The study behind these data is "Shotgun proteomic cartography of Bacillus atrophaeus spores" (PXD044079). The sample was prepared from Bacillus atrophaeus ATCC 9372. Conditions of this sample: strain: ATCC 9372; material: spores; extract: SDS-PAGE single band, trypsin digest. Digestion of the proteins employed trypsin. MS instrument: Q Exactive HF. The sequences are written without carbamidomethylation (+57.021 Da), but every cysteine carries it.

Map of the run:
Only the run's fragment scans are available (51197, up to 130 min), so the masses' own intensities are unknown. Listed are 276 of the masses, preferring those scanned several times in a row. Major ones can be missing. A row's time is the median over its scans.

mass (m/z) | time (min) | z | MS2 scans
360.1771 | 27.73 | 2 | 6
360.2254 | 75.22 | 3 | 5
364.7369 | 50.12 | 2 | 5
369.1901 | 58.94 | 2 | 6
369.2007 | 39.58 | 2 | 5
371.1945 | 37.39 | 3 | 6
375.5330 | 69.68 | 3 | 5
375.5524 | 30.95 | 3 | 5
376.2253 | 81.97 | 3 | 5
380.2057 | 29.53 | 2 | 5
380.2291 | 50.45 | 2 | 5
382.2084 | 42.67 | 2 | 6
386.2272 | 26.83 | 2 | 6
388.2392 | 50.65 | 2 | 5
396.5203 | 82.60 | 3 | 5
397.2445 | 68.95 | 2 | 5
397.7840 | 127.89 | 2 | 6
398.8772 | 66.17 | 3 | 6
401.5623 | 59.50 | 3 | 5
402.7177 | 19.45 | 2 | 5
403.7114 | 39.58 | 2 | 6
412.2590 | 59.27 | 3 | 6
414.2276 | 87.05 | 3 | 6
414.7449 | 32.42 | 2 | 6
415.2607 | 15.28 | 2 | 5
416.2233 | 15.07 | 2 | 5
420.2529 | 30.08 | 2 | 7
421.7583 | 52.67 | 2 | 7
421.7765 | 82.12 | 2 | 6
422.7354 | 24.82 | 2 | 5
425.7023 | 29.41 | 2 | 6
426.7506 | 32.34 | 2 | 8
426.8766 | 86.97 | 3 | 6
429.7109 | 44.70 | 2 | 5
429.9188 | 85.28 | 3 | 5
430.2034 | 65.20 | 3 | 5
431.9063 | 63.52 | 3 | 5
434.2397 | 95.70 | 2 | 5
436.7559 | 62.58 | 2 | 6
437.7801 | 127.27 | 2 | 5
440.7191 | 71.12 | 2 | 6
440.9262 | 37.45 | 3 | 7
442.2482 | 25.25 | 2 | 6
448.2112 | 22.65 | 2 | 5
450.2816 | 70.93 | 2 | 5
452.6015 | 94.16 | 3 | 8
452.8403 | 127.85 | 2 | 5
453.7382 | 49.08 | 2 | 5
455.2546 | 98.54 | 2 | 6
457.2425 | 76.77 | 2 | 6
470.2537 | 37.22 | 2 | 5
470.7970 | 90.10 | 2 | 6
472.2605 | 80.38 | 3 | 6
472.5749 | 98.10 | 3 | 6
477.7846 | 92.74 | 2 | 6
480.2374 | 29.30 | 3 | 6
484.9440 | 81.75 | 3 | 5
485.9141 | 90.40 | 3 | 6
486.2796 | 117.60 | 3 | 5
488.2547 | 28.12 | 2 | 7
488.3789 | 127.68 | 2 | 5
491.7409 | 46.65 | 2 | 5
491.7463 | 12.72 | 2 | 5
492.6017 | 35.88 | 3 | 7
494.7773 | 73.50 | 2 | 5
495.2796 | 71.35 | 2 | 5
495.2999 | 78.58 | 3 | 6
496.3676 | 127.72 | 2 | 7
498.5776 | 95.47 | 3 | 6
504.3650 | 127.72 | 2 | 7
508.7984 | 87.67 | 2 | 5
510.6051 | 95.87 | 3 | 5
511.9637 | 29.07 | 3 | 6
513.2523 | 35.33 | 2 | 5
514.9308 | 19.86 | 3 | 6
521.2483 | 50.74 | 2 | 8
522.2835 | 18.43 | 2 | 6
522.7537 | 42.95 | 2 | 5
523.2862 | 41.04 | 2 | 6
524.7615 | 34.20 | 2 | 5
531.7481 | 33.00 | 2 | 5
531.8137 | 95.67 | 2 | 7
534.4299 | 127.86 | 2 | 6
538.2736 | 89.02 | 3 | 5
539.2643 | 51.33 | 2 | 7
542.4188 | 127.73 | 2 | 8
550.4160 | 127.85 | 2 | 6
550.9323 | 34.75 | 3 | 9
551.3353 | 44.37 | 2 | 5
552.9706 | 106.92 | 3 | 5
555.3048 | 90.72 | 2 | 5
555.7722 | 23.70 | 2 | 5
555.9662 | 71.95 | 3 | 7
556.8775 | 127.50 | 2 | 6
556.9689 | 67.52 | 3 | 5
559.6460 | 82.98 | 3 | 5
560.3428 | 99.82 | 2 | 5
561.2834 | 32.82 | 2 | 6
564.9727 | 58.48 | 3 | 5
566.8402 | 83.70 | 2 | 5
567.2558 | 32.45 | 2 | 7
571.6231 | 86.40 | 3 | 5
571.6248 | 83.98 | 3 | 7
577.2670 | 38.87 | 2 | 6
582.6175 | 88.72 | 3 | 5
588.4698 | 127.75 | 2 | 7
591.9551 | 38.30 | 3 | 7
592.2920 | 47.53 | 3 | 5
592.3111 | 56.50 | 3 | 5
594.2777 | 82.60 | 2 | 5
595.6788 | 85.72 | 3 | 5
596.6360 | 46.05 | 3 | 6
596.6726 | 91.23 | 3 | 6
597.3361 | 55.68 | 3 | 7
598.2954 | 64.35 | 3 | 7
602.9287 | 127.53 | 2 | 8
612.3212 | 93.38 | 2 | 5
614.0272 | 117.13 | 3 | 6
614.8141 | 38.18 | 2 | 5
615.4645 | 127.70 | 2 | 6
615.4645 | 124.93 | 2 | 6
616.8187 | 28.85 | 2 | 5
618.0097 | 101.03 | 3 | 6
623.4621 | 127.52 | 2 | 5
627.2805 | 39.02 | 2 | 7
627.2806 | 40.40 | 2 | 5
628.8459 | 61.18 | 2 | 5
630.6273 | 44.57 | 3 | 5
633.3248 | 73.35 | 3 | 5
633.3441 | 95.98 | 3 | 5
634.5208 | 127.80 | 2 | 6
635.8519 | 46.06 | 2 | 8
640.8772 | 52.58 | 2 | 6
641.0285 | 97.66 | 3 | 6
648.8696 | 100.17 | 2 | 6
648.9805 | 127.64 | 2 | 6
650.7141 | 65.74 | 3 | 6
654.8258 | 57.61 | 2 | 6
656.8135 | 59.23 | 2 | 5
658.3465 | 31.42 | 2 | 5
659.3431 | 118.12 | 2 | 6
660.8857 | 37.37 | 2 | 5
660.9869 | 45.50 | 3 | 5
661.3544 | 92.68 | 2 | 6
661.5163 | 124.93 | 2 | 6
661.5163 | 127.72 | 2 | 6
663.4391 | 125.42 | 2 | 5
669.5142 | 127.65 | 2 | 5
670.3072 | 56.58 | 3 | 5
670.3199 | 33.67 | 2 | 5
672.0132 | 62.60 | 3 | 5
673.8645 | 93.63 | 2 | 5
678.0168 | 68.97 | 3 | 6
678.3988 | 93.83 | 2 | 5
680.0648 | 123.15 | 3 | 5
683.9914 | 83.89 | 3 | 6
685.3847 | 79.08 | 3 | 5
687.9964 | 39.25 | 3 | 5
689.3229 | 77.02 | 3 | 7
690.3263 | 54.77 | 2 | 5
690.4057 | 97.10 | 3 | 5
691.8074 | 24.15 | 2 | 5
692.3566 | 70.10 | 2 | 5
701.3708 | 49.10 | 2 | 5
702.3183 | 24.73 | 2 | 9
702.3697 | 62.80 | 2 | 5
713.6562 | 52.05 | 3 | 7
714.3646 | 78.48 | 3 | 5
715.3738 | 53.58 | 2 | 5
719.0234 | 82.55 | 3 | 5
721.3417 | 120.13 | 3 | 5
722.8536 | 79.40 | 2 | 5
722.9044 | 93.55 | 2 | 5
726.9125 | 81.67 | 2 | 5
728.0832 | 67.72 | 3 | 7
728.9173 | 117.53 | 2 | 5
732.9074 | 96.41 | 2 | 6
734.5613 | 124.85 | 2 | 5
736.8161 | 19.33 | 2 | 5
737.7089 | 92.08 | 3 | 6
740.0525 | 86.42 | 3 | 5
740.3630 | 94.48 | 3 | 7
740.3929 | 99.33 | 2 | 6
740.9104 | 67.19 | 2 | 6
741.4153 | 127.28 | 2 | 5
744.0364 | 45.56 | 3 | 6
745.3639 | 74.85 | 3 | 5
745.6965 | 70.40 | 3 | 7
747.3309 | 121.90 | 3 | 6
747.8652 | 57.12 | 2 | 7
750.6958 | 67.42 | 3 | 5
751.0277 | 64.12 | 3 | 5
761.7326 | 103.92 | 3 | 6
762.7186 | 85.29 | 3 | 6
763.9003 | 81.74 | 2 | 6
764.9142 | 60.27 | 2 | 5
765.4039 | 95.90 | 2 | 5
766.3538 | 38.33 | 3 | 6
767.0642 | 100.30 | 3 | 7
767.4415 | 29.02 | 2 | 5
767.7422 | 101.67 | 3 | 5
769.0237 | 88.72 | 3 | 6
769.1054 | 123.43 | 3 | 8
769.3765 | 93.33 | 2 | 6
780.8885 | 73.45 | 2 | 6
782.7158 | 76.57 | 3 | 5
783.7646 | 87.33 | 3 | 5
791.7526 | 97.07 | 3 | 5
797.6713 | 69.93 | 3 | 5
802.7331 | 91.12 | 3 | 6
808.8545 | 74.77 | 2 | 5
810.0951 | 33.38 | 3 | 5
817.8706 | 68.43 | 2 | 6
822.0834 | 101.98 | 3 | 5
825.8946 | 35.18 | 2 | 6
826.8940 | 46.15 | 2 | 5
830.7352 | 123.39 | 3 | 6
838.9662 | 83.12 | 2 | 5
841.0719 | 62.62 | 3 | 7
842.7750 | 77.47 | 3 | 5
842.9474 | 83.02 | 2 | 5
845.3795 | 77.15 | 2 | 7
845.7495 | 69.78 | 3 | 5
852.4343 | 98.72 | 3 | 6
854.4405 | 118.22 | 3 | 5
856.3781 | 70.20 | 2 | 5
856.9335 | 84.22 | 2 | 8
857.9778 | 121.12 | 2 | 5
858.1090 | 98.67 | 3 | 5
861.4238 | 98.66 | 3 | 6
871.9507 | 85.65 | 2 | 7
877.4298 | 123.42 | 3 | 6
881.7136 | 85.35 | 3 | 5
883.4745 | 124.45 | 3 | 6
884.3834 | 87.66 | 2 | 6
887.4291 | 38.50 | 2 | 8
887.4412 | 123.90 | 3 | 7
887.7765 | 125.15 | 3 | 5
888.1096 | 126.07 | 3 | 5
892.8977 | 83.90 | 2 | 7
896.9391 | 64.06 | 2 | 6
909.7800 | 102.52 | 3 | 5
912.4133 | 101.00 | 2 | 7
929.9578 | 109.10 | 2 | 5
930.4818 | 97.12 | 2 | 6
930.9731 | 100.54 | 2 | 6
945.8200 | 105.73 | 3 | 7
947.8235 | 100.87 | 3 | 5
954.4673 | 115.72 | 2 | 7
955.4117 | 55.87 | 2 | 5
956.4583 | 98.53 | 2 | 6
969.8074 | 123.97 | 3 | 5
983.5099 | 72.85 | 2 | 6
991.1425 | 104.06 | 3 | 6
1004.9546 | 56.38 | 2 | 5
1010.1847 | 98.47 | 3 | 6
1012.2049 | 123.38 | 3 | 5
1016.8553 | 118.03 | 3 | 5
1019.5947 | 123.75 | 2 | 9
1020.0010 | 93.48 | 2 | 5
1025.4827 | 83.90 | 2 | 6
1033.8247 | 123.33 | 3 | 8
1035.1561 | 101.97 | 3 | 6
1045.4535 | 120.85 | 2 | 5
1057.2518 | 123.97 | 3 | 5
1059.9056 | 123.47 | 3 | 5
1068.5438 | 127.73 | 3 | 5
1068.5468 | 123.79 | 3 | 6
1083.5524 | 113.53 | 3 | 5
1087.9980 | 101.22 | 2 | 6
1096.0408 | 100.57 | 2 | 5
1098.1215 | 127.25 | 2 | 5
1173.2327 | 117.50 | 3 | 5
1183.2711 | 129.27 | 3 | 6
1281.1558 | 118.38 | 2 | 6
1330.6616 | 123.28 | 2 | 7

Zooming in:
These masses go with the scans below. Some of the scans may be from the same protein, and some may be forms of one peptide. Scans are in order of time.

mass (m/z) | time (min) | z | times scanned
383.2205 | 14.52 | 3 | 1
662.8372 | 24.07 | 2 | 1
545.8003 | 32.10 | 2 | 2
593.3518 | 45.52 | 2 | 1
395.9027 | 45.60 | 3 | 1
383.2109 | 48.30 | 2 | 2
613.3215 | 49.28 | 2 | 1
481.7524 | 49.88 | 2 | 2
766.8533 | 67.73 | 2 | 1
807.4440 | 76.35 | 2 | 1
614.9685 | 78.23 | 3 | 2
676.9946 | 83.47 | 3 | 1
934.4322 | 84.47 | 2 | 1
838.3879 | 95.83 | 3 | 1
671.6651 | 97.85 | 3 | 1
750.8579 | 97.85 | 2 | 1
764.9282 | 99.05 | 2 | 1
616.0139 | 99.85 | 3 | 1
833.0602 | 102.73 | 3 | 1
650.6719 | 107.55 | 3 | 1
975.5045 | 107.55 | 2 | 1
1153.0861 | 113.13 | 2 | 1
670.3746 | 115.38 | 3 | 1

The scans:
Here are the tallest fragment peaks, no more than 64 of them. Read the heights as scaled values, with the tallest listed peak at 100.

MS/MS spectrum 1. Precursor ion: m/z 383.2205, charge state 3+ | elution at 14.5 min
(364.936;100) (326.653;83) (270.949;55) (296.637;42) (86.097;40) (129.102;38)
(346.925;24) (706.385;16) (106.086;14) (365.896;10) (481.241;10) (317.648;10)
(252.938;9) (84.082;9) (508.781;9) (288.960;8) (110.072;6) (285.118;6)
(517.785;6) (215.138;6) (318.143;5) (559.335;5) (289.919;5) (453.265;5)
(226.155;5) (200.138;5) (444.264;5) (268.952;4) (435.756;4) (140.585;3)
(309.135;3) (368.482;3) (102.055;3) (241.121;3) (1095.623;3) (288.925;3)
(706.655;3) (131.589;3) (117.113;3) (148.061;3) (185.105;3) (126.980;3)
Fragment ions:
y1 148.061
y2 285.118
y4 481.241
y4++ 241.121
y6 706.385
y8++ 453.265
y9++ 517.785
y8-H2O++ 444.264
y9-H2O++ 508.781
a2 215.138
K-NH3 immonium 84.082
L/I immonium 86.097
E immonium 102.055
H immonium 110.072
What it could be:
1. LEAKPKPVHE - 99%
From: Riboflavin biosynthesis protein RibD (BATR1942_09520, A0ABN3ZES1)

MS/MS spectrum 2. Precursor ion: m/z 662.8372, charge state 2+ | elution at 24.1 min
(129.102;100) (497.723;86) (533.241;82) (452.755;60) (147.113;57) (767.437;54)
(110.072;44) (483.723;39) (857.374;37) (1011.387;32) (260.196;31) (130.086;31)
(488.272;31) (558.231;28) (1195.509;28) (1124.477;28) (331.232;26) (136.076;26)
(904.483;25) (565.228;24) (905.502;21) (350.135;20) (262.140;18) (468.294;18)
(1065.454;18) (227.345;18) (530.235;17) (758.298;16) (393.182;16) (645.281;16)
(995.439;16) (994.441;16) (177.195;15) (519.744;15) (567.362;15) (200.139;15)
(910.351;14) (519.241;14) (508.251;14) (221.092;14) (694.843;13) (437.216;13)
Fragment ions:
y1 147.113
y2 260.196
y3 331.232
y4 468.294
y5 567.362
y7 767.437
y8 904.483
y8++ 452.755
y9++ 488.272
b2 221.092
b3 350.135
b5 558.231
b7 758.298
b8 857.374
b9 994.441
b9++ 497.723
b10 1065.454
b10++ 533.241
y1-H2O 129.102
y1-NH3 130.086
a5 530.235
internal HAEV 437.216
H immonium 110.072
Y immonium 136.076
b9 isotope 995.439
What it could be:
1. YGEAHAEVHAIK - 99%
From: Riboflavin biosynthesis protein RibD (BATR1942_09520, A0ABN3ZES1)

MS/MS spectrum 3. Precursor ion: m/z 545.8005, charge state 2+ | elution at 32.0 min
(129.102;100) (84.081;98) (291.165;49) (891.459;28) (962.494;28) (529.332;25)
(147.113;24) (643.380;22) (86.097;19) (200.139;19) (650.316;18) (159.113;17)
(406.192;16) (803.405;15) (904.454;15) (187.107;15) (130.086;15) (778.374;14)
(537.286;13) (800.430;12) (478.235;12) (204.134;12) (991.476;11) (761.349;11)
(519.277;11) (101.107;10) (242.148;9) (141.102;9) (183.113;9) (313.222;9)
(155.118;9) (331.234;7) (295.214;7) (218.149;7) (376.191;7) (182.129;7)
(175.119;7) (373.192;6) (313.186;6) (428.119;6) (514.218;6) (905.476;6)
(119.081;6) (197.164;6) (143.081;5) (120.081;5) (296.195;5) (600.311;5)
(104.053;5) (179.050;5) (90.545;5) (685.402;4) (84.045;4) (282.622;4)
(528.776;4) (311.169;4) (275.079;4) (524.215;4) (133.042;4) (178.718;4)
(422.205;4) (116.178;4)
Fragment ions:
y1 147.113
y2 204.134
y3 291.165
y4 406.192
y5 519.277
y6 650.316
y7 778.374
y8 891.459
y9 962.494
b2 200.139
b3 313.222
b6 685.402
b7 800.430
y1-H2O 129.102
y1-NH3 130.086
y2-NH3 187.107
y7-NH3 761.349
b2-H2O 182.129
b2-NH3 183.113
b3-H2O 295.214
b3-NH3 296.195
a1 101.107
prec-NH3++ 537.286
internal IQ 242.148
internal AIQ 313.186
internal IQM 373.192
Q-NH3 immonium 84.045
K-NH3 immonium 84.081
L/I immonium 86.097
M immonium 104.053
What it could be:
1. KAIQMLDSGK - 99%
From: Quaternary amine transport ATP-binding protein (BATR1942_20135, A0ABM5M468)
Looks chimeric with: VSTCNPTLAK (2+, m/z 545.78): y2 218.149, y3 331.234, y5 529.332, y7 803.405, y8 904.454

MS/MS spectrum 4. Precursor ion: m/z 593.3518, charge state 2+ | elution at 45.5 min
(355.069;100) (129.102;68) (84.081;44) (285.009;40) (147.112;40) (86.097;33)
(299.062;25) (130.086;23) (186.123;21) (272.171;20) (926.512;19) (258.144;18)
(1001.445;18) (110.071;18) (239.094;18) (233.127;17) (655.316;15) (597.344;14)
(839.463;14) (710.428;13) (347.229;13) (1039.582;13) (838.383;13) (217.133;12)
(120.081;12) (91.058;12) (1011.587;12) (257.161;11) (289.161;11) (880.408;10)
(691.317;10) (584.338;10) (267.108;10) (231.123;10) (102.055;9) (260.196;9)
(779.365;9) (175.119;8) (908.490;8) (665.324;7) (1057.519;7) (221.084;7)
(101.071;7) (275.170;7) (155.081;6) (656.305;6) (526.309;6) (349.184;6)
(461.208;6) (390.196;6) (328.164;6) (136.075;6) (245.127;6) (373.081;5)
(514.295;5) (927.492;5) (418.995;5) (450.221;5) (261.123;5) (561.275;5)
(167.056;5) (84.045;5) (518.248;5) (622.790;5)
Fragment ions:
y1 147.112
y2 260.196
y3 347.229
b4 526.309
b5 597.344
b6 710.428
b7 839.463
b8 926.512
b9 1039.582
y1-H2O 129.102
y1-NH3 130.086
y9-H2O 1011.587
b8-H2O 908.490
prec-H2O++ 584.338
E-H2O immonium 84.045
K-NH3 immonium 84.081
L/I immonium 86.097
Q immonium 101.071
E immonium 102.055
What it could be:
1. RQQIAIESLK - 99%
From: Quaternary amine transport ATP-binding protein (BATR1942_20135, A0ABM5M468)

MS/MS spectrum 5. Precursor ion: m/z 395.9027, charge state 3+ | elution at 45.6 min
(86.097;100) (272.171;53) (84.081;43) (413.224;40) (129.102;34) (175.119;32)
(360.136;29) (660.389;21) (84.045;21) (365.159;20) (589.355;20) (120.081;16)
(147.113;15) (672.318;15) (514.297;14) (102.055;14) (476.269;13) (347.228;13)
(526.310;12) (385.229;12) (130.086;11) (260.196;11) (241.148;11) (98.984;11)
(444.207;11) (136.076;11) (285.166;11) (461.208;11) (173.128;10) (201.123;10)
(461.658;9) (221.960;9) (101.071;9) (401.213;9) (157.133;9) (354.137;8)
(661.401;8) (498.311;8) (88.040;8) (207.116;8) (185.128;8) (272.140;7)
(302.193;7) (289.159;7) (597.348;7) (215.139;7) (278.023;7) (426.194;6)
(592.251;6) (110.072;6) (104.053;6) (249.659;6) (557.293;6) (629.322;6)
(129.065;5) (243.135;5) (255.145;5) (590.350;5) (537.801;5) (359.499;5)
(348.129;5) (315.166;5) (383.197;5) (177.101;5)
The same neutral mass as scan 4, in a different charge state and at about the same time. Recurring here: scan 4's b4, b5, y1, y2 and y3.
Fragment ions:
y1 147.113
y2 260.196
y3 347.228
y4 476.269
y5 589.355
y6 660.389
b2 285.166
b3 413.224
b3++ 207.116
b4 526.310
b5 597.348
y1-H2O 129.102
y1-NH3 130.086
b4-NH3++ 255.145
a3 385.229
a4 498.311
E-H2O immonium 84.045
K-NH3 immonium 84.081
L/I immonium 86.097
Q immonium 101.071
E immonium 102.055
What it could be:
1. RQQIAIESLK - 99%
From: Quaternary amine transport ATP-binding protein (BATR1942_20135, A0ABM5M468)

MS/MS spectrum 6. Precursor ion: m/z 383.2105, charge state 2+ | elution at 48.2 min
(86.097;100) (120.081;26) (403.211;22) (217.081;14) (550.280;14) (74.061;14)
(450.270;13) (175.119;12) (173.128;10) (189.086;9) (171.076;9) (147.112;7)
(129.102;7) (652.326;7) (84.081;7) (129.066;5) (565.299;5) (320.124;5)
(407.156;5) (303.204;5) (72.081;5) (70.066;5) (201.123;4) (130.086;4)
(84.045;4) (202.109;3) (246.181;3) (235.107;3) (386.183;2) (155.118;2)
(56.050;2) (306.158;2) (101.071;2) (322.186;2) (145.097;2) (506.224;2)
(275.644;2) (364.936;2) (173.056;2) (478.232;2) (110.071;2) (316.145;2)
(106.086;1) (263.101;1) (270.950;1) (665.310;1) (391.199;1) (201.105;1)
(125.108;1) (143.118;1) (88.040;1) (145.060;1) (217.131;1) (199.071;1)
Fragment ions:
y1 147.112
y2 246.181
y3 303.204
y4 450.270
y5 565.299
y6 652.326
b2 201.123
b3 316.145
y1-H2O 129.102
y1-NH3 130.086
a2 173.128
internal DF-CO 235.107
internal DF 263.101
internal DFG 320.124
internal SDFG 407.156
V immonium 72.081
K-NH3 immonium 84.081
L/I immonium 86.097
D immonium 88.040
F immonium 120.081
What it could be:
1. LSDFGVK - 99%
From: Riboflavin biosynthesis protein RibD (BATR1942_09520, A0ABN3ZES1)

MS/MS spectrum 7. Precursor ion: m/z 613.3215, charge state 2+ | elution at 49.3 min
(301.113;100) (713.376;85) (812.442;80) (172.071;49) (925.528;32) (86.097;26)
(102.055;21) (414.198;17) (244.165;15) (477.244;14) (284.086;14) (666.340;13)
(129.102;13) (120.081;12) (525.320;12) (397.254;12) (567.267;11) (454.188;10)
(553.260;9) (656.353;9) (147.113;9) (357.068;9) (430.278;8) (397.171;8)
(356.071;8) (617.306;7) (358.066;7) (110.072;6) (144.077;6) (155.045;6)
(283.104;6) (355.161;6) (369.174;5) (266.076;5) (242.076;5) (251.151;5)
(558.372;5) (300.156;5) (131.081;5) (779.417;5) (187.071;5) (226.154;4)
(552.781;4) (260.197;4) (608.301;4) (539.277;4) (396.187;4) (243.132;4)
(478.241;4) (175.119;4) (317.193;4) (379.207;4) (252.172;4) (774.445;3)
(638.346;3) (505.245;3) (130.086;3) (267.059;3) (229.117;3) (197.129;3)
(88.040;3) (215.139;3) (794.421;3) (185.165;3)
Fragment ions:
y1 147.113
y2 260.197
y3 397.254
y6 656.353
y7 713.376
y8 812.442
y9 925.528
b2 172.071
b3 301.113
b4 414.198
y1-H2O 129.102
y1-NH3 130.086
b2-NH3 155.045
b3-H2O 283.104
b3-NH3 284.086
b4-H2O 396.187
b4-NH3 397.171
b6-NH3 553.260
a2 144.077
internal GE 187.071
internal EI-CO 215.139
internal EI 243.132
internal HL 251.151
internal GEI 300.156
internal GAHL 379.207
L/I immonium 86.097
E immonium 102.055
H immonium 110.072
What it could be:
1. NGEIVGMGAHLK - 99%
From: Riboflavin biosynthesis protein RibD (BATR1942_09520, A0ABN3ZES1)

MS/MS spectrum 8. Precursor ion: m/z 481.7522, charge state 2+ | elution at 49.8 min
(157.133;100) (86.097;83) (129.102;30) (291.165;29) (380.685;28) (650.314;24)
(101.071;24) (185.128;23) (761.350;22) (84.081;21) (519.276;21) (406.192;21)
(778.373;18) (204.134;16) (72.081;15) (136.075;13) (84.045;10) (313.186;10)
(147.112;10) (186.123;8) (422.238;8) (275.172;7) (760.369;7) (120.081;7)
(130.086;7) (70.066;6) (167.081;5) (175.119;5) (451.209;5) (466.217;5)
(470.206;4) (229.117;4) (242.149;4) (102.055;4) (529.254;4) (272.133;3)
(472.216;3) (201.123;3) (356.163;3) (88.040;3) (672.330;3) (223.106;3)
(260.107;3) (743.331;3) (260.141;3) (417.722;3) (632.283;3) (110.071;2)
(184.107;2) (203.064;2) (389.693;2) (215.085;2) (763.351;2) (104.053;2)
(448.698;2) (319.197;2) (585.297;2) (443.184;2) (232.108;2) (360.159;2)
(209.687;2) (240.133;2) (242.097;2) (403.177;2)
Against scan 3, the neutral mass is about 128.10 Da lighter. Shared peaks include that scan's y1, y2, y3, y4, y5, y6 and y7. Moved by the same mass: that scan's b3 to 185.128 (b2 here), b7 to 672.330 (b6 here).
Fragment ions:
y1 147.112
y2 204.134
y3 291.165
y4 406.192
y5 519.276
y5++ 260.141
y6 650.314
y7 778.373
y7++ 389.693
b2 185.128
b3 313.186
b6 672.330
y1-H2O 129.102
y1-NH3 130.086
y2-H2O 186.123
y7-H2O 760.369
y7-NH3 761.350
y7-H2O++ 380.685
a2 157.133
internal LD-CO 201.123
internal DS 203.064
internal LD 229.117
internal QM-CO 232.108
internal IQ 242.149
internal QM 260.107
internal MLD 360.159
Q-NH3 immonium 84.045
K-NH3 immonium 84.081
L/I immonium 86.097
D immonium 88.040
Q immonium 101.071
M immonium 104.053
What it could be:
1. AIQMLDSGK - 99%
From: Quaternary amine transport ATP-binding protein (BATR1942_20135, A0ABM5M468)

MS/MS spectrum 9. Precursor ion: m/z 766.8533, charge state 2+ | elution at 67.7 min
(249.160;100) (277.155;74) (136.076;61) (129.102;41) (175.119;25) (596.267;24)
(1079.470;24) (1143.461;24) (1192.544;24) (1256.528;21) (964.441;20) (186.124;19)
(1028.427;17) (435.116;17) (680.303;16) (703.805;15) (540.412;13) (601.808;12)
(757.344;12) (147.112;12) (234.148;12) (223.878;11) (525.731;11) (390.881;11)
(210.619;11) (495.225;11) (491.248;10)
Fragment ions:
y1 147.112
y2 234.148
y4 495.225
y5 596.267
y9 1028.427
y10 1143.461
y11 1256.528
b2 277.155
y1-H2O 129.102
y9-CH4SO 964.441
y10-CH4SO 1079.470
y11-CH4SO 1192.544
a2 249.160
internal DGDM(ox) 435.116
Y immonium 136.076
What it could be:
1. IYIDGDM(ox)ITNM(ox)SK - 99%
From: Quaternary amine transport ATP-binding protein (BATR1942_20135, A0ABM5M468)

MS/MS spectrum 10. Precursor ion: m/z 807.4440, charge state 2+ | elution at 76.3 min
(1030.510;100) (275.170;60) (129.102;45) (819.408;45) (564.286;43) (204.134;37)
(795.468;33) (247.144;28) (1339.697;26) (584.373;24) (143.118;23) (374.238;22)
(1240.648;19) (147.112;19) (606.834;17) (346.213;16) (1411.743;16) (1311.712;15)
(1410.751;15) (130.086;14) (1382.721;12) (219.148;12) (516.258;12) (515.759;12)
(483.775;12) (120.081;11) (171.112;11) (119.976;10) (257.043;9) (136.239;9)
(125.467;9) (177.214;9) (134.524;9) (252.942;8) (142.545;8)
Fragment ions:
y1 147.112
y2 204.134
y3 275.170
y4 374.238
y6 584.373
y8 795.468
b2 247.144
b3 346.213
b7 819.408
b9 1030.510
b9++ 515.759
b10++ 564.286
b11 1240.648
b13 1410.751
y1-H2O 129.102
y1-NH3 130.086
a2 219.148
internal VA-CO 143.118
internal VA 171.112
F immonium 120.081
b9++ isotope 516.258
b13 isotope 1411.743
What it could be:
1. VFVAMRDPNPLVAGK - 99%
From: Riboflavin biosynthesis protein RibD (BATR1942_09520, A0ABN3ZES1)

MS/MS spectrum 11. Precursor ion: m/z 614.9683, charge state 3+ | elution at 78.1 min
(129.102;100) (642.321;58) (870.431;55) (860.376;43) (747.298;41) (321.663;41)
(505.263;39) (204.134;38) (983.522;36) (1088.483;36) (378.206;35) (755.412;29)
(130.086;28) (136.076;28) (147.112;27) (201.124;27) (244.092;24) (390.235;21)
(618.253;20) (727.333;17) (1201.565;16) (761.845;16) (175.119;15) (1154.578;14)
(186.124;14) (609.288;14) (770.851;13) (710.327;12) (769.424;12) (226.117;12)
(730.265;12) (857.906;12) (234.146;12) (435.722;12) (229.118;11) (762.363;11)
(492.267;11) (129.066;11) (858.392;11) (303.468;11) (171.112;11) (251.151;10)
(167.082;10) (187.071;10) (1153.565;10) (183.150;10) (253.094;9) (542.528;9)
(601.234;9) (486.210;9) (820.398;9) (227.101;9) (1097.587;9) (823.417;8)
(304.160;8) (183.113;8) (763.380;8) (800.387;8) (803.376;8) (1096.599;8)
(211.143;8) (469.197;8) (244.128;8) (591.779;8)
Fragment ions:
y1 147.112
y2 204.134
y4 390.235
y5 505.263
y6 642.321
y6++ 321.663
y7 755.412
y7++ 378.206
y8 870.431
y8++ 435.722
y9 983.522
y9++ 492.267
y10 1096.599
y14++ 800.387
y15++ 857.906
b2 244.128
b5 618.253
b6 747.298
b7 860.376
b9 1088.483
b10 1201.565
b12++ 727.333
b13++ 770.851
b14++ 820.398
y1-H2O 129.102
y1-NH3 130.086
y2-H2O 186.124
b2-H2O 226.117
b2-NH3 227.101
b4-NH3 486.210
b5-NH3 601.234
b6-NH3 730.265
b13-H2O++ 761.845
prec-NH3+++ 609.288
internal LD-CO 201.124
internal LD 229.118
internal QD 244.092
internal LH 251.151
internal HD 253.094
What it could be:
1. KDMQDELLDLHDSVGK - 99%
From: Quaternary amine transport ATP-binding protein (BATR1942_20135, A0ABM5M468)

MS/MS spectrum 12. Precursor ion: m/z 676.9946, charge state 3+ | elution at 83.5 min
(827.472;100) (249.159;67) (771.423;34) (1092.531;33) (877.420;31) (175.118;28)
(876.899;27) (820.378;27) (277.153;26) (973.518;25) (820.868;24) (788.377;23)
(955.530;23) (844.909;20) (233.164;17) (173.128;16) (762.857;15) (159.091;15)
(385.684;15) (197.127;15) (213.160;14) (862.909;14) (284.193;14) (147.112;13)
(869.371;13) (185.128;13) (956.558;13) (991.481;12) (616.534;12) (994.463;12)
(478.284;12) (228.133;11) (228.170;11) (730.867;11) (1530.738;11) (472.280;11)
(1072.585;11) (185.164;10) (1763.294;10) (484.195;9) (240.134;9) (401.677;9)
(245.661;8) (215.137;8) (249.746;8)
Compared with scan 9, the neutral mass is about 496.27 Da heavier. Shared peaks include scan 9's b2. Moved by the same mass: scan 9's y4 to 991.481 (y8 here), y5 to 1092.531 (y9 here).
Fragment ions:
y1 175.118
y8 991.481
y9 1092.531
y13++ 762.857
y14++ 820.378
y15++ 876.899
b2 277.153
y15-CH4SO++ 844.909
a2 249.159
What it could be:
1. IYIDGDM(ox)ITNMSKDQLR - 90%
From: Quaternary amine transport ATP-binding protein (BATR1942_20135, A0ABM5M468)

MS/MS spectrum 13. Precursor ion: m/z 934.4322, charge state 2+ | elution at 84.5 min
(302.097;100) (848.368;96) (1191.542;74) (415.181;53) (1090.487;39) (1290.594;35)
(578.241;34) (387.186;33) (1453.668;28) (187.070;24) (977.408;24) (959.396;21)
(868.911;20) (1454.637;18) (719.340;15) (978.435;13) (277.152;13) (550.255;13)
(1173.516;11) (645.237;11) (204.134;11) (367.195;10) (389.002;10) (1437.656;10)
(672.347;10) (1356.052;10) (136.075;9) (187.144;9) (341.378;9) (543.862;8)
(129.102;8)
Fragment ions:
y2 204.134
y3 367.195
y7 848.368
y8 977.408
y9 1090.487
y10 1191.542
y11 1290.594
y12 1453.668
b2 187.070
b3 302.097
b4 415.181
b5 578.241
y1-H2O 129.102
y8-H2O 959.396
y10-H2O 1173.516
a4 387.186
internal IY 277.152
internal PCSHY 645.237
Y immonium 136.075
What it could be:
1. DADIYVTLEPCSHYGK - 99%
From: Riboflavin biosynthesis protein RibD (BATR1942_09520, A0ABN3ZES1)

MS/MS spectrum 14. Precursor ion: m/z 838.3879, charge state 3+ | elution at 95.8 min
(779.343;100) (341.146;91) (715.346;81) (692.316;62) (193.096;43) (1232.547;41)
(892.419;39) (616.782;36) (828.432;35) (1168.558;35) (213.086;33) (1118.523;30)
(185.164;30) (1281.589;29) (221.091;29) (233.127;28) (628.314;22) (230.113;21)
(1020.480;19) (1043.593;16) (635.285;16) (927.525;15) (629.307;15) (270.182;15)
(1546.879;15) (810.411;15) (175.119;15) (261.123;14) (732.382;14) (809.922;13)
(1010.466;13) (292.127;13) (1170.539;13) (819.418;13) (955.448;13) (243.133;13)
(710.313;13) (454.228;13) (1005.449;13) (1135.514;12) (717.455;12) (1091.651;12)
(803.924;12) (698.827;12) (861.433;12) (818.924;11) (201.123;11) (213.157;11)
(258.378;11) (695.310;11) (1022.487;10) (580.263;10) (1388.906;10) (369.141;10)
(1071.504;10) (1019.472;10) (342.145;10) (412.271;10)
Fragment ions:
y1 175.119
y5 635.285
y6 692.316
y7 779.343
y8 892.419
y9 1020.480
y10 1135.514
y11 1232.547
y11++ 616.782
b2 213.157
b3 270.182
b7 732.382
b8 861.433
b10 1118.523
b11 1281.589
y6-CH4SO 628.314
y7-CH4SO 715.346
y10-CH4SO 1071.504
y11-CH4SO 1168.558
a2 185.164
internal PDQ 341.146
internal PDQL 454.228
What it could be:
1. LVGLEGYEEQYPDQLSGGM(ox)QQR - 90%
From: Quaternary amine transport ATP-binding protein (BATR1942_20135, A0ABM5M468)

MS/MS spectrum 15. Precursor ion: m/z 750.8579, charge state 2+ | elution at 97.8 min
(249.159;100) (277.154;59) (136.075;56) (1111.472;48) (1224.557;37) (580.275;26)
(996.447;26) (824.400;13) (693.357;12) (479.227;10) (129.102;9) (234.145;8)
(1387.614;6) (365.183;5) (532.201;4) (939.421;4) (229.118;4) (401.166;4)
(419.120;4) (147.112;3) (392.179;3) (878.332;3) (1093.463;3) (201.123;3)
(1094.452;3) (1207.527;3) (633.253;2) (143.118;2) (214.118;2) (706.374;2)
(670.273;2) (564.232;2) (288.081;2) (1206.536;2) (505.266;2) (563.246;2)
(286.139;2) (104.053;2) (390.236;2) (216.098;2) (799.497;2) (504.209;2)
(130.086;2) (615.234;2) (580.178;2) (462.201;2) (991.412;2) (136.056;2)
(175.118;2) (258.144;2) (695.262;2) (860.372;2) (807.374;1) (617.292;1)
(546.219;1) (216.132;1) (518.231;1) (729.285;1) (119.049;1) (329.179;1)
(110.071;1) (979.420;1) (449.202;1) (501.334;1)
Against scan 9, this peptide measures about 31.99 Da lighter. Recurring here: scan 9's b2, y1 and y2. Shifted by that mass: scan 9's y9 to 996.447, y10 to 1111.472, y11 to 1224.557.
Fragment ions:
y1 147.112
y2 234.145
y3 365.183
y4 479.227
y5 580.275
y6 693.357
y7 824.400
y8 939.421
y9 996.447
y10 1111.472
y11 1224.557
y12 1387.614
b2 277.154
b3 390.236
b4 505.266
y1-H2O 129.102
y1-NH3 130.086
y2-H2O 216.132
y4-NH3 462.201
y5-NH3 563.246
y7-NH3 807.374
y9-NH3 979.420
y10-H2O 1093.463
y10-NH3 1094.452
y11-H2O 1206.536
y11-NH3 1207.527
a2 249.159
internal ID-CO 201.123
internal TN 216.098
internal ID 229.118
internal IDG 286.139
internal DGD 288.081
internal ITN 329.179
internal YID 392.179
internal IDGD 401.166
internal DGDM 419.120
internal YIDG 449.202
M immonium 104.053
Y immonium 136.075
What it could be:
1. IYIDGDMITNMSK - 99%
From: Quaternary amine transport ATP-binding protein (BATR1942_20135, A0ABM5M468)

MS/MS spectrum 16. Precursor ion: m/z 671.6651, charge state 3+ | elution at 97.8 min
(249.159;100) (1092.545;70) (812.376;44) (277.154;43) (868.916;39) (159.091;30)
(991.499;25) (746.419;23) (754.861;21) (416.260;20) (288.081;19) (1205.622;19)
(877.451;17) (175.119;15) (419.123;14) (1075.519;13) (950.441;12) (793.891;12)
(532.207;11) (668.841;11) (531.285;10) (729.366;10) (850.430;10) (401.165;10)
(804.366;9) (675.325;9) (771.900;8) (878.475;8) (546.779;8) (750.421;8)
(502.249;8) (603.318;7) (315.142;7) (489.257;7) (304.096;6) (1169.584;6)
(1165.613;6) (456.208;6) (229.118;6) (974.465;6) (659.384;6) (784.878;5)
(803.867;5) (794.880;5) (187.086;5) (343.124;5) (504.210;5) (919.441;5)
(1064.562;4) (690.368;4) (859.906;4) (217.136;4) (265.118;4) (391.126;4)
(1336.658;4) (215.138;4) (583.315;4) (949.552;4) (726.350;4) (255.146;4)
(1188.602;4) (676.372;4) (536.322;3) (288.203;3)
Against scan 12, this peptide measures about 15.99 Da lighter. The peaks in common include that scan's b2, y1, y8 and y9. Shifted by that mass, divided by the ion's charge: scan 12's y13++ to 754.861, y14++ to 812.376, y15++ to 868.916.
Fragment ions:
y1 175.119
y2 288.203
y3 416.260
y4 531.285
y5 659.384
y6 746.419
y7 877.451
y8 991.499
y9 1092.545
y9++ 546.779
y10 1205.622
y10++ 603.318
y11 1336.658
y11++ 668.841
y12++ 726.350
y13++ 754.861
y14++ 812.376
y15++ 868.916
y16++ 950.441
b2 277.154
y8-NH3 974.465
y9-NH3 1075.519
y10-NH3 1188.602
y14-NH3++ 803.867
y15-H2O++ 859.906
a2 249.159
internal IT 215.138
internal ID 229.118
internal DGD 288.081
internal GDM 304.096
internal IDGD 401.165
internal DGDM 419.123
y14-NH3++ isotope 804.366
What it could be:
1. IYIDGDMITNMSKDQLR - 99%
From: Quaternary amine transport ATP-binding protein (BATR1942_20135, A0ABM5M468)

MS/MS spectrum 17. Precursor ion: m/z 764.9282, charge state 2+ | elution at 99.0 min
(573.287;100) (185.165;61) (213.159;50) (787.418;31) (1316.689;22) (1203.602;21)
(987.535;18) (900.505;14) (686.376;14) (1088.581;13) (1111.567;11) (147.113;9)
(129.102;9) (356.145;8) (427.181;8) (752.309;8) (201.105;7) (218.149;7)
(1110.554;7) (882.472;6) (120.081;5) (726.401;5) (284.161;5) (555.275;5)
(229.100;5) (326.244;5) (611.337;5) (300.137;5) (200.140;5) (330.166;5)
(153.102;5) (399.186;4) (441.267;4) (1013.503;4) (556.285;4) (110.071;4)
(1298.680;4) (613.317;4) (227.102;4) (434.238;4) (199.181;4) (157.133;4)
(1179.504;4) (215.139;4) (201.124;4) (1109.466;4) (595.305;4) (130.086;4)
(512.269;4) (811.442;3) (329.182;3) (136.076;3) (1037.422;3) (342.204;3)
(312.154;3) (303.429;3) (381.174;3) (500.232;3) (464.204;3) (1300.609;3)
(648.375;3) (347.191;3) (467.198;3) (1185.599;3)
Fragment ions:
y1 147.113
y2 218.149
y3 347.191
y5 573.287
y6 686.376
y7 787.418
y8 900.505
y9 987.535
y10 1088.581
y11 1203.602
y12 1316.689
b2 213.159
b3 326.244
b4 441.267
y1-H2O 129.102
y1-NH3 130.086
y2-H2O 200.140
y2-NH3 201.124
y3-H2O 329.182
y3-NH3 330.166
y5-H2O 555.275
y11-H2O 1185.599
y12-H2O 1298.680
b6-H2O 611.337
a2 185.165
internal LT 215.139
internal PE 227.102
internal ILD 342.204
internal PEE 356.145
internal PEEA 427.181
What it could be:
1. VILDTSLTIPEEAK - 99%
From: Riboflavin biosynthesis protein RibD (BATR1942_09520, A0ABN3ZES1)
Looks chimeric with: ANSGHPGMPMGAAPMAYTLWTK (3+, m/z 763.69): y3 434.238, b5 467.198, y5 648.375, b8 752.309, y7 882.472, b11 1037.422, b13 1179.504

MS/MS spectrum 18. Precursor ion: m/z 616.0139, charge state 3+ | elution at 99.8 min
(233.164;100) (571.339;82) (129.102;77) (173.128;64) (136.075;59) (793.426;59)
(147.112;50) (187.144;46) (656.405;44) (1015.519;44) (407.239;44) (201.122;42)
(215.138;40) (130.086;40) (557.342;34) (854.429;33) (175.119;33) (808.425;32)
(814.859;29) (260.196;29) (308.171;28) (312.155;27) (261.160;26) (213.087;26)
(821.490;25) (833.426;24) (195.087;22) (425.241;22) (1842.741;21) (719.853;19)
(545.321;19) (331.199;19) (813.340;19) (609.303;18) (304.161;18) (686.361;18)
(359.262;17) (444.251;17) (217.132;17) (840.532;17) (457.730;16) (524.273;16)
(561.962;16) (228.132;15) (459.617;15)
Fragment ions:
y1 147.112
y2 260.196
y3 359.262
y5 571.339
y7 821.490
y12++ 686.361
y14++ 793.426
b2 261.160
y1-H2O 129.102
y1-NH3 130.086
a2 233.164
internal GHI 308.171
internal PDV 312.155
What it could be:
1. IFTLENGHIHIPDVLK - 90%
From: Riboflavin biosynthesis protein RibD (BATR1942_09520, A0ABN3ZES1)

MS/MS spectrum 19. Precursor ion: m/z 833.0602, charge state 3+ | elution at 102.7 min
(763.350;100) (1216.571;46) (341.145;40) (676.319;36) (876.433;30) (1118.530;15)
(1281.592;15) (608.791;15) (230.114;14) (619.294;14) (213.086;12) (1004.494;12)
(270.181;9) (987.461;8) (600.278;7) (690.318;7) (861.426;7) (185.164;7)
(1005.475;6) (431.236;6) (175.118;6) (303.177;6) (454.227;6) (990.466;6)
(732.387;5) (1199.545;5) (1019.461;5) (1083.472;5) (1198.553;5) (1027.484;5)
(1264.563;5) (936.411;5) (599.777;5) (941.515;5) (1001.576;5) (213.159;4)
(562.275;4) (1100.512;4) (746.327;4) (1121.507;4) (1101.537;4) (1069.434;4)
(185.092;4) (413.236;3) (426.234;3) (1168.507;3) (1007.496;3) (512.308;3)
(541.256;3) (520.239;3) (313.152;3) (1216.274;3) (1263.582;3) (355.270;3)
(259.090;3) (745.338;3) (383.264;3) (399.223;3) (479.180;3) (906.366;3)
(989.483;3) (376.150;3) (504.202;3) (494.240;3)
Compared with scan 14, this peptide measures about 15.98 Da lighter. Recurring here: that scan's b2, b3, b7, b8, b10, b11 and y1. Shifted by that mass: that scan's y5 to 619.294, y6 to 676.319, y7 to 763.350, y8 to 876.433, y9 to 1004.494.
Fragment ions:
y1 175.118
y2 303.177
y3 431.236
y4 562.275
y5 619.294
y6 676.319
y7 763.350
y8 876.433
y9 1004.494
y11 1216.571
y11++ 608.791
y12++ 690.318
b2 213.159
b3 270.181
b4 383.264
b5 512.308
b7 732.387
b8 861.426
b9 990.466
b10 1118.530
b11 1281.592
y7-H2O 745.338
y7-NH3 746.327
y9-NH3 987.461
y9-NH3++ 494.240
y11-H2O 1198.553
y11-NH3 1199.545
y11-H2O++ 599.777
y11-NH3++ 600.278
b10-H2O 1100.512
b11-H2O 1263.582
b11-NH3 1264.563
a2 185.164
a4 355.270
internal PD-CO 185.092
internal PD 213.086
internal EE 259.090
internal PDQ 341.145
internal YPD 376.150
internal VGLE 399.223
internal PDQL 454.227
What it could be:
1. LVGLEGYEEQYPDQLSGGMQQR - 99%
From: Quaternary amine transport ATP-binding protein (BATR1942_20135, A0ABM5M468)

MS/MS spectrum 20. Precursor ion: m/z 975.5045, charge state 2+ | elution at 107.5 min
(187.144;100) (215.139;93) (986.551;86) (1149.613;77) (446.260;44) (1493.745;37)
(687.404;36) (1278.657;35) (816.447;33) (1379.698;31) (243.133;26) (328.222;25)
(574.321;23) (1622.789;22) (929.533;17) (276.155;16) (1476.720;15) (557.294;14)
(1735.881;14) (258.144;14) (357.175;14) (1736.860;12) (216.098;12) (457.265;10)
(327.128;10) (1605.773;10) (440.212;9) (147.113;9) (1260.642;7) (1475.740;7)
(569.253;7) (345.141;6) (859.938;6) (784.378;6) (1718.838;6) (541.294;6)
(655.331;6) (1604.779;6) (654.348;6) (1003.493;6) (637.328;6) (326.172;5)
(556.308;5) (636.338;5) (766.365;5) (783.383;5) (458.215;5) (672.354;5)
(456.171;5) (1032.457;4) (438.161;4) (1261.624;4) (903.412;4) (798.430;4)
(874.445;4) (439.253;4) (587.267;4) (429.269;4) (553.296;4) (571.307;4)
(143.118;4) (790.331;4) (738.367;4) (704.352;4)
Fragment ions:
y1 147.113
y2 276.155
y4 446.260
y5 574.321
y6 687.404
y7 816.447
y8 929.533
y9 986.551
y10 1149.613
y11 1278.657
y12 1379.698
y13 1493.745
y14 1622.789
y15 1735.881
b2 215.139
b3 328.222
b4 457.265
b5 571.307
b6 672.354
y2-H2O 258.144
y5-H2O 556.308
y5-NH3 557.294
y7-H2O 798.430
y11-H2O 1260.642
y11-NH3 1261.624
y13-H2O 1475.740
y13-NH3 1476.720
y13-H2O++ 738.367
y14-H2O 1604.779
y14-NH3 1605.773
y15-NH3 1718.838
b4-H2O 439.253
b5-H2O 553.296
b6-H2O 654.348
b6-NH3 655.331
b7-H2O 783.383
b7-NH3 784.378
a2 187.144
a4 429.269
internal NT 216.098
internal LE 243.133
internal ENT-H2O 327.128
internal ENT 345.141
internal LEN 357.175
What it could be:
1. TILENTEYGLELQGIEK - 99%
From: Quaternary amine transport ATP-binding protein (BATR1942_20135, A0ABM5M468)

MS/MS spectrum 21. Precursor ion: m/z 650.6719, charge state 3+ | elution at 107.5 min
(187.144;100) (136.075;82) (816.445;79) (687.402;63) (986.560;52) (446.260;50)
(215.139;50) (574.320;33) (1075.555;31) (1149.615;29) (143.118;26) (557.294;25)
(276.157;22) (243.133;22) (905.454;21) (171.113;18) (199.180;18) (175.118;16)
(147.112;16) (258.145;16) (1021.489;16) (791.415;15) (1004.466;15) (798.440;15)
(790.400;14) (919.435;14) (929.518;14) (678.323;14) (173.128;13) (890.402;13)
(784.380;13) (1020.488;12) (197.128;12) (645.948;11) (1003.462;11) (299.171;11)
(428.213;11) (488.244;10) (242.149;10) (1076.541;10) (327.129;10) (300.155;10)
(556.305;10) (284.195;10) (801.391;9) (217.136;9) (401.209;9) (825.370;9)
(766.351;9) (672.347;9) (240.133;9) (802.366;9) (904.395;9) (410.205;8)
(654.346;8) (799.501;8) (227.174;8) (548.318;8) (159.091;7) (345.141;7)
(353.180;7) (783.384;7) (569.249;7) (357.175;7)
The same neutral mass as scan 20, at another charge and at about the same time. Recurring here: that scan's y2, y4, y5, y6, y7, y8, y9 and y10.
Fragment ions:
y1 147.112
y2 276.157
y4 446.260
y5 574.320
y6 687.402
y7 816.445
y8 929.518
y9 986.560
y10 1149.615
b2 215.139
b6 672.347
b7 801.391
b9 1021.489
y2-H2O 258.145
y5-H2O 556.305
y5-NH3 557.294
y7-H2O 798.440
b2-H2O 197.128
b6-H2O 654.346
b7-H2O 783.384
b7-NH3 784.380
b9-H2O 1003.462
b9-NH3 1004.466
a2 187.144
internal GL-CO 143.118
internal GL 171.113
internal IL-CO 199.180
internal IL 227.174
internal LQ 242.149
internal LE 243.133
internal LQG 299.171
internal GLE 300.155
internal ENT-H2O 327.129
internal ENT 345.141
internal LEN 357.175
internal ELQG 428.213
Y immonium 136.075
What it could be:
1. TILENTEYGLELQGIEK - 99%
From: Quaternary amine transport ATP-binding protein (BATR1942_20135, A0ABM5M468)

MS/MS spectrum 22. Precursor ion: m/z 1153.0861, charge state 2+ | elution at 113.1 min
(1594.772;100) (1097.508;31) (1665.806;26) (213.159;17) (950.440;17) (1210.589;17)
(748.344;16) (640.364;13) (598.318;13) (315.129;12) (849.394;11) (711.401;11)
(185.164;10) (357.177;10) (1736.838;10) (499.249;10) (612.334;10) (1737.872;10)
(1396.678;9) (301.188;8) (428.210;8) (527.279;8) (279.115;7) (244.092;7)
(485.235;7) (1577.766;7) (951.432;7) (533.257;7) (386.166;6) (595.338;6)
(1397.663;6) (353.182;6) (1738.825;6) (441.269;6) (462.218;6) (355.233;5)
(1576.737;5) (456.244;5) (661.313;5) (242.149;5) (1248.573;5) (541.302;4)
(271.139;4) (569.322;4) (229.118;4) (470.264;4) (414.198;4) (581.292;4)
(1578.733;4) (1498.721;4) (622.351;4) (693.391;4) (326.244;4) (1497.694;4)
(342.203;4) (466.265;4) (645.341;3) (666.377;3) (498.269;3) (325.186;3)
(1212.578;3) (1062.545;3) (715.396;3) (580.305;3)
Fragment ions:
y4 462.218
y5 533.257
y6 661.313
y7 748.344
y8 849.394
y9 950.440
y10 1097.508
y11 1210.589
y12 1396.678
y14 1594.772
y15 1665.806
y16 1736.838
b2 213.159
b3 326.244
b4 441.269
b5 569.322
b6 640.364
b7 711.401
b6-H2O 622.351
b7-H2O 693.391
a2 185.164
internal LD 229.118
internal DQ 244.092
internal QAA 271.139
internal DQA 315.129
internal ILD 342.203
internal LDQ 357.177
internal DQAA 386.166
internal LDQA 428.210
internal PTWI 498.269
internal PTWIF 645.341
What it could be:
1. VILDQAAPTWIFTTSQADAEK - 99%
From: Riboflavin biosynthesis protein RibD (BATR1942_09520, A0ABN3ZES1)

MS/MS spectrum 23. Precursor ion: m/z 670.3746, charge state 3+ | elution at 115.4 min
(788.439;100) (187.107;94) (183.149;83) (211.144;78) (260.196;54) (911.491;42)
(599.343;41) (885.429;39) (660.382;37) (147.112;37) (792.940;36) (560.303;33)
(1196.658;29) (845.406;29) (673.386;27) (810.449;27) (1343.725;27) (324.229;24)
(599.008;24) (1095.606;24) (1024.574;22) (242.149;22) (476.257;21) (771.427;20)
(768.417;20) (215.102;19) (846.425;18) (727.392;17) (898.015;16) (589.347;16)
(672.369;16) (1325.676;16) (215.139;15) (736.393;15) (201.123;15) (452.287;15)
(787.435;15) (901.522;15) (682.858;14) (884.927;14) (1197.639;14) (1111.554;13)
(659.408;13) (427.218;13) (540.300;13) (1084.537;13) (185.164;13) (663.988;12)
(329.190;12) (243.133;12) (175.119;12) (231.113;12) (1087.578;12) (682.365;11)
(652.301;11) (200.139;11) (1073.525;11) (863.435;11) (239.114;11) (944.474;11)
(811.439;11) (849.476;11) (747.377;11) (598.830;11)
Fragment ions:
y1 147.112
y2 260.196
y5 560.303
y6 673.386
y7 810.449
y8 911.491
y9 1024.574
y10 1095.606
y11 1196.658
y11++ 598.830
y12 1343.725
y12++ 672.369
y13++ 736.393
y14++ 792.940
y15++ 849.476
y16++ 898.015
y16+++ 599.008
b2 215.102
y13-H2O++ 727.392
a2 187.107
internal PLL 324.229
internal PLLQ 452.287
y16+++ isotope 599.343
What it could be:
1. DVPLLQFTAITHIGQDIK - 99%
From: Riboflavin biosynthesis protein RibD (BATR1942_09520, A0ABN3ZES1)

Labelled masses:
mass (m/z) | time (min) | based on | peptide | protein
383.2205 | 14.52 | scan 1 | LEAKPKPVHE | Riboflavin biosynthesis protein RibD (A0ABN3ZES1)
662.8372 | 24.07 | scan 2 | YGEAHAEVHAIK | Riboflavin biosynthesis protein RibD (A0ABN3ZES1)
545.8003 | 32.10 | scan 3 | KAIQMLDSGK | Quaternary amine transport ATP-binding protein (A0ABM5M468)
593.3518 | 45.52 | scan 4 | RQQIAIESLK | Quaternary amine transport ATP-binding protein (A0ABM5M468)
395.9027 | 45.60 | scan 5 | RQQIAIESLK | Quaternary amine transport ATP-binding protein (A0ABM5M468)
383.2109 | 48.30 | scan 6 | LSDFGVK | Riboflavin biosynthesis protein RibD (A0ABN3ZES1)
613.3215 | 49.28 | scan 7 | NGEIVGMGAHLK | Riboflavin biosynthesis protein RibD (A0ABN3ZES1)
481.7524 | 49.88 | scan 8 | AIQMLDSGK | Quaternary amine transport ATP-binding protein (A0ABM5M468)
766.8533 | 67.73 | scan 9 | IYIDGDM(ox)ITNM(ox)SK | Quaternary amine transport ATP-binding protein (A0ABM5M468)
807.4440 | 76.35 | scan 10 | VFVAMRDPNPLVAGK | Riboflavin biosynthesis protein RibD (A0ABN3ZES1)
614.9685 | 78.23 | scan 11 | KDMQDELLDLHDSVGK | Quaternary amine transport ATP-binding protein (A0ABM5M468)
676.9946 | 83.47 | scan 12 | IYIDGDM(ox)ITNMSKDQLR | Quaternary amine transport ATP-binding protein (A0ABM5M468)
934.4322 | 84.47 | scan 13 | DADIYVTLEPCSHYGK | Riboflavin biosynthesis protein RibD (A0ABN3ZES1)
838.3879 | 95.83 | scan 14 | LVGLEGYEEQYPDQLSGGM(ox)QQR | Quaternary amine transport ATP-binding protein (A0ABM5M468)
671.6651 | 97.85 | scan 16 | IYIDGDMITNMSKDQLR | Quaternary amine transport ATP-binding protein (A0ABM5M468)
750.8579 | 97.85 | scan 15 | IYIDGDMITNMSK | Quaternary amine transport ATP-binding protein (A0ABM5M468)
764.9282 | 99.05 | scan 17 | VILDTSLTIPEEAK | Riboflavin biosynthesis protein RibD (A0ABN3ZES1)
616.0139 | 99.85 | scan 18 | IFTLENGHIHIPDVLK | Riboflavin biosynthesis protein RibD (A0ABN3ZES1)
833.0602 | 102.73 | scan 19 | LVGLEGYEEQYPDQLSGGMQQR | Quaternary amine transport ATP-binding protein (A0ABM5M468)
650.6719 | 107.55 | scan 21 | TILENTEYGLELQGIEK | Quaternary amine transport ATP-binding protein (A0ABM5M468)
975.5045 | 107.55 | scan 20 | TILENTEYGLELQGIEK | Quaternary amine transport ATP-binding protein (A0ABM5M468)
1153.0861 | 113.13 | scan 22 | VILDQAAPTWIFTTSQADAEK | Riboflavin biosynthesis protein RibD (A0ABN3ZES1)
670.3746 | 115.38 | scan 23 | DVPLLQFTAITHIGQDIK | Riboflavin biosynthesis protein RibD (A0ABN3ZES1)

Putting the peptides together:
- Scans 1, 2, 6, 7, 10, 13, 17, 18, 22 and 23: 10 peptides of Riboflavin biosynthesis protein RibD (BATR1942_09520, A0ABN3ZES1). These scans cover residues 33-56, 64-79, 95-109, 217-251, 255-277 and 336-363 of its 363 residues.
- Scans 3, 4, 5, 8, 9, 11, 12, 14, 15, 16, 19, 20 and 21: 8 peptides of Quaternary amine transport ATP-binding protein (BATR1942_20135, A0ABM5M468). These scans cover residues 25-34, 90-106, 127-143, 146-177 and 206-221 of its 418 residues.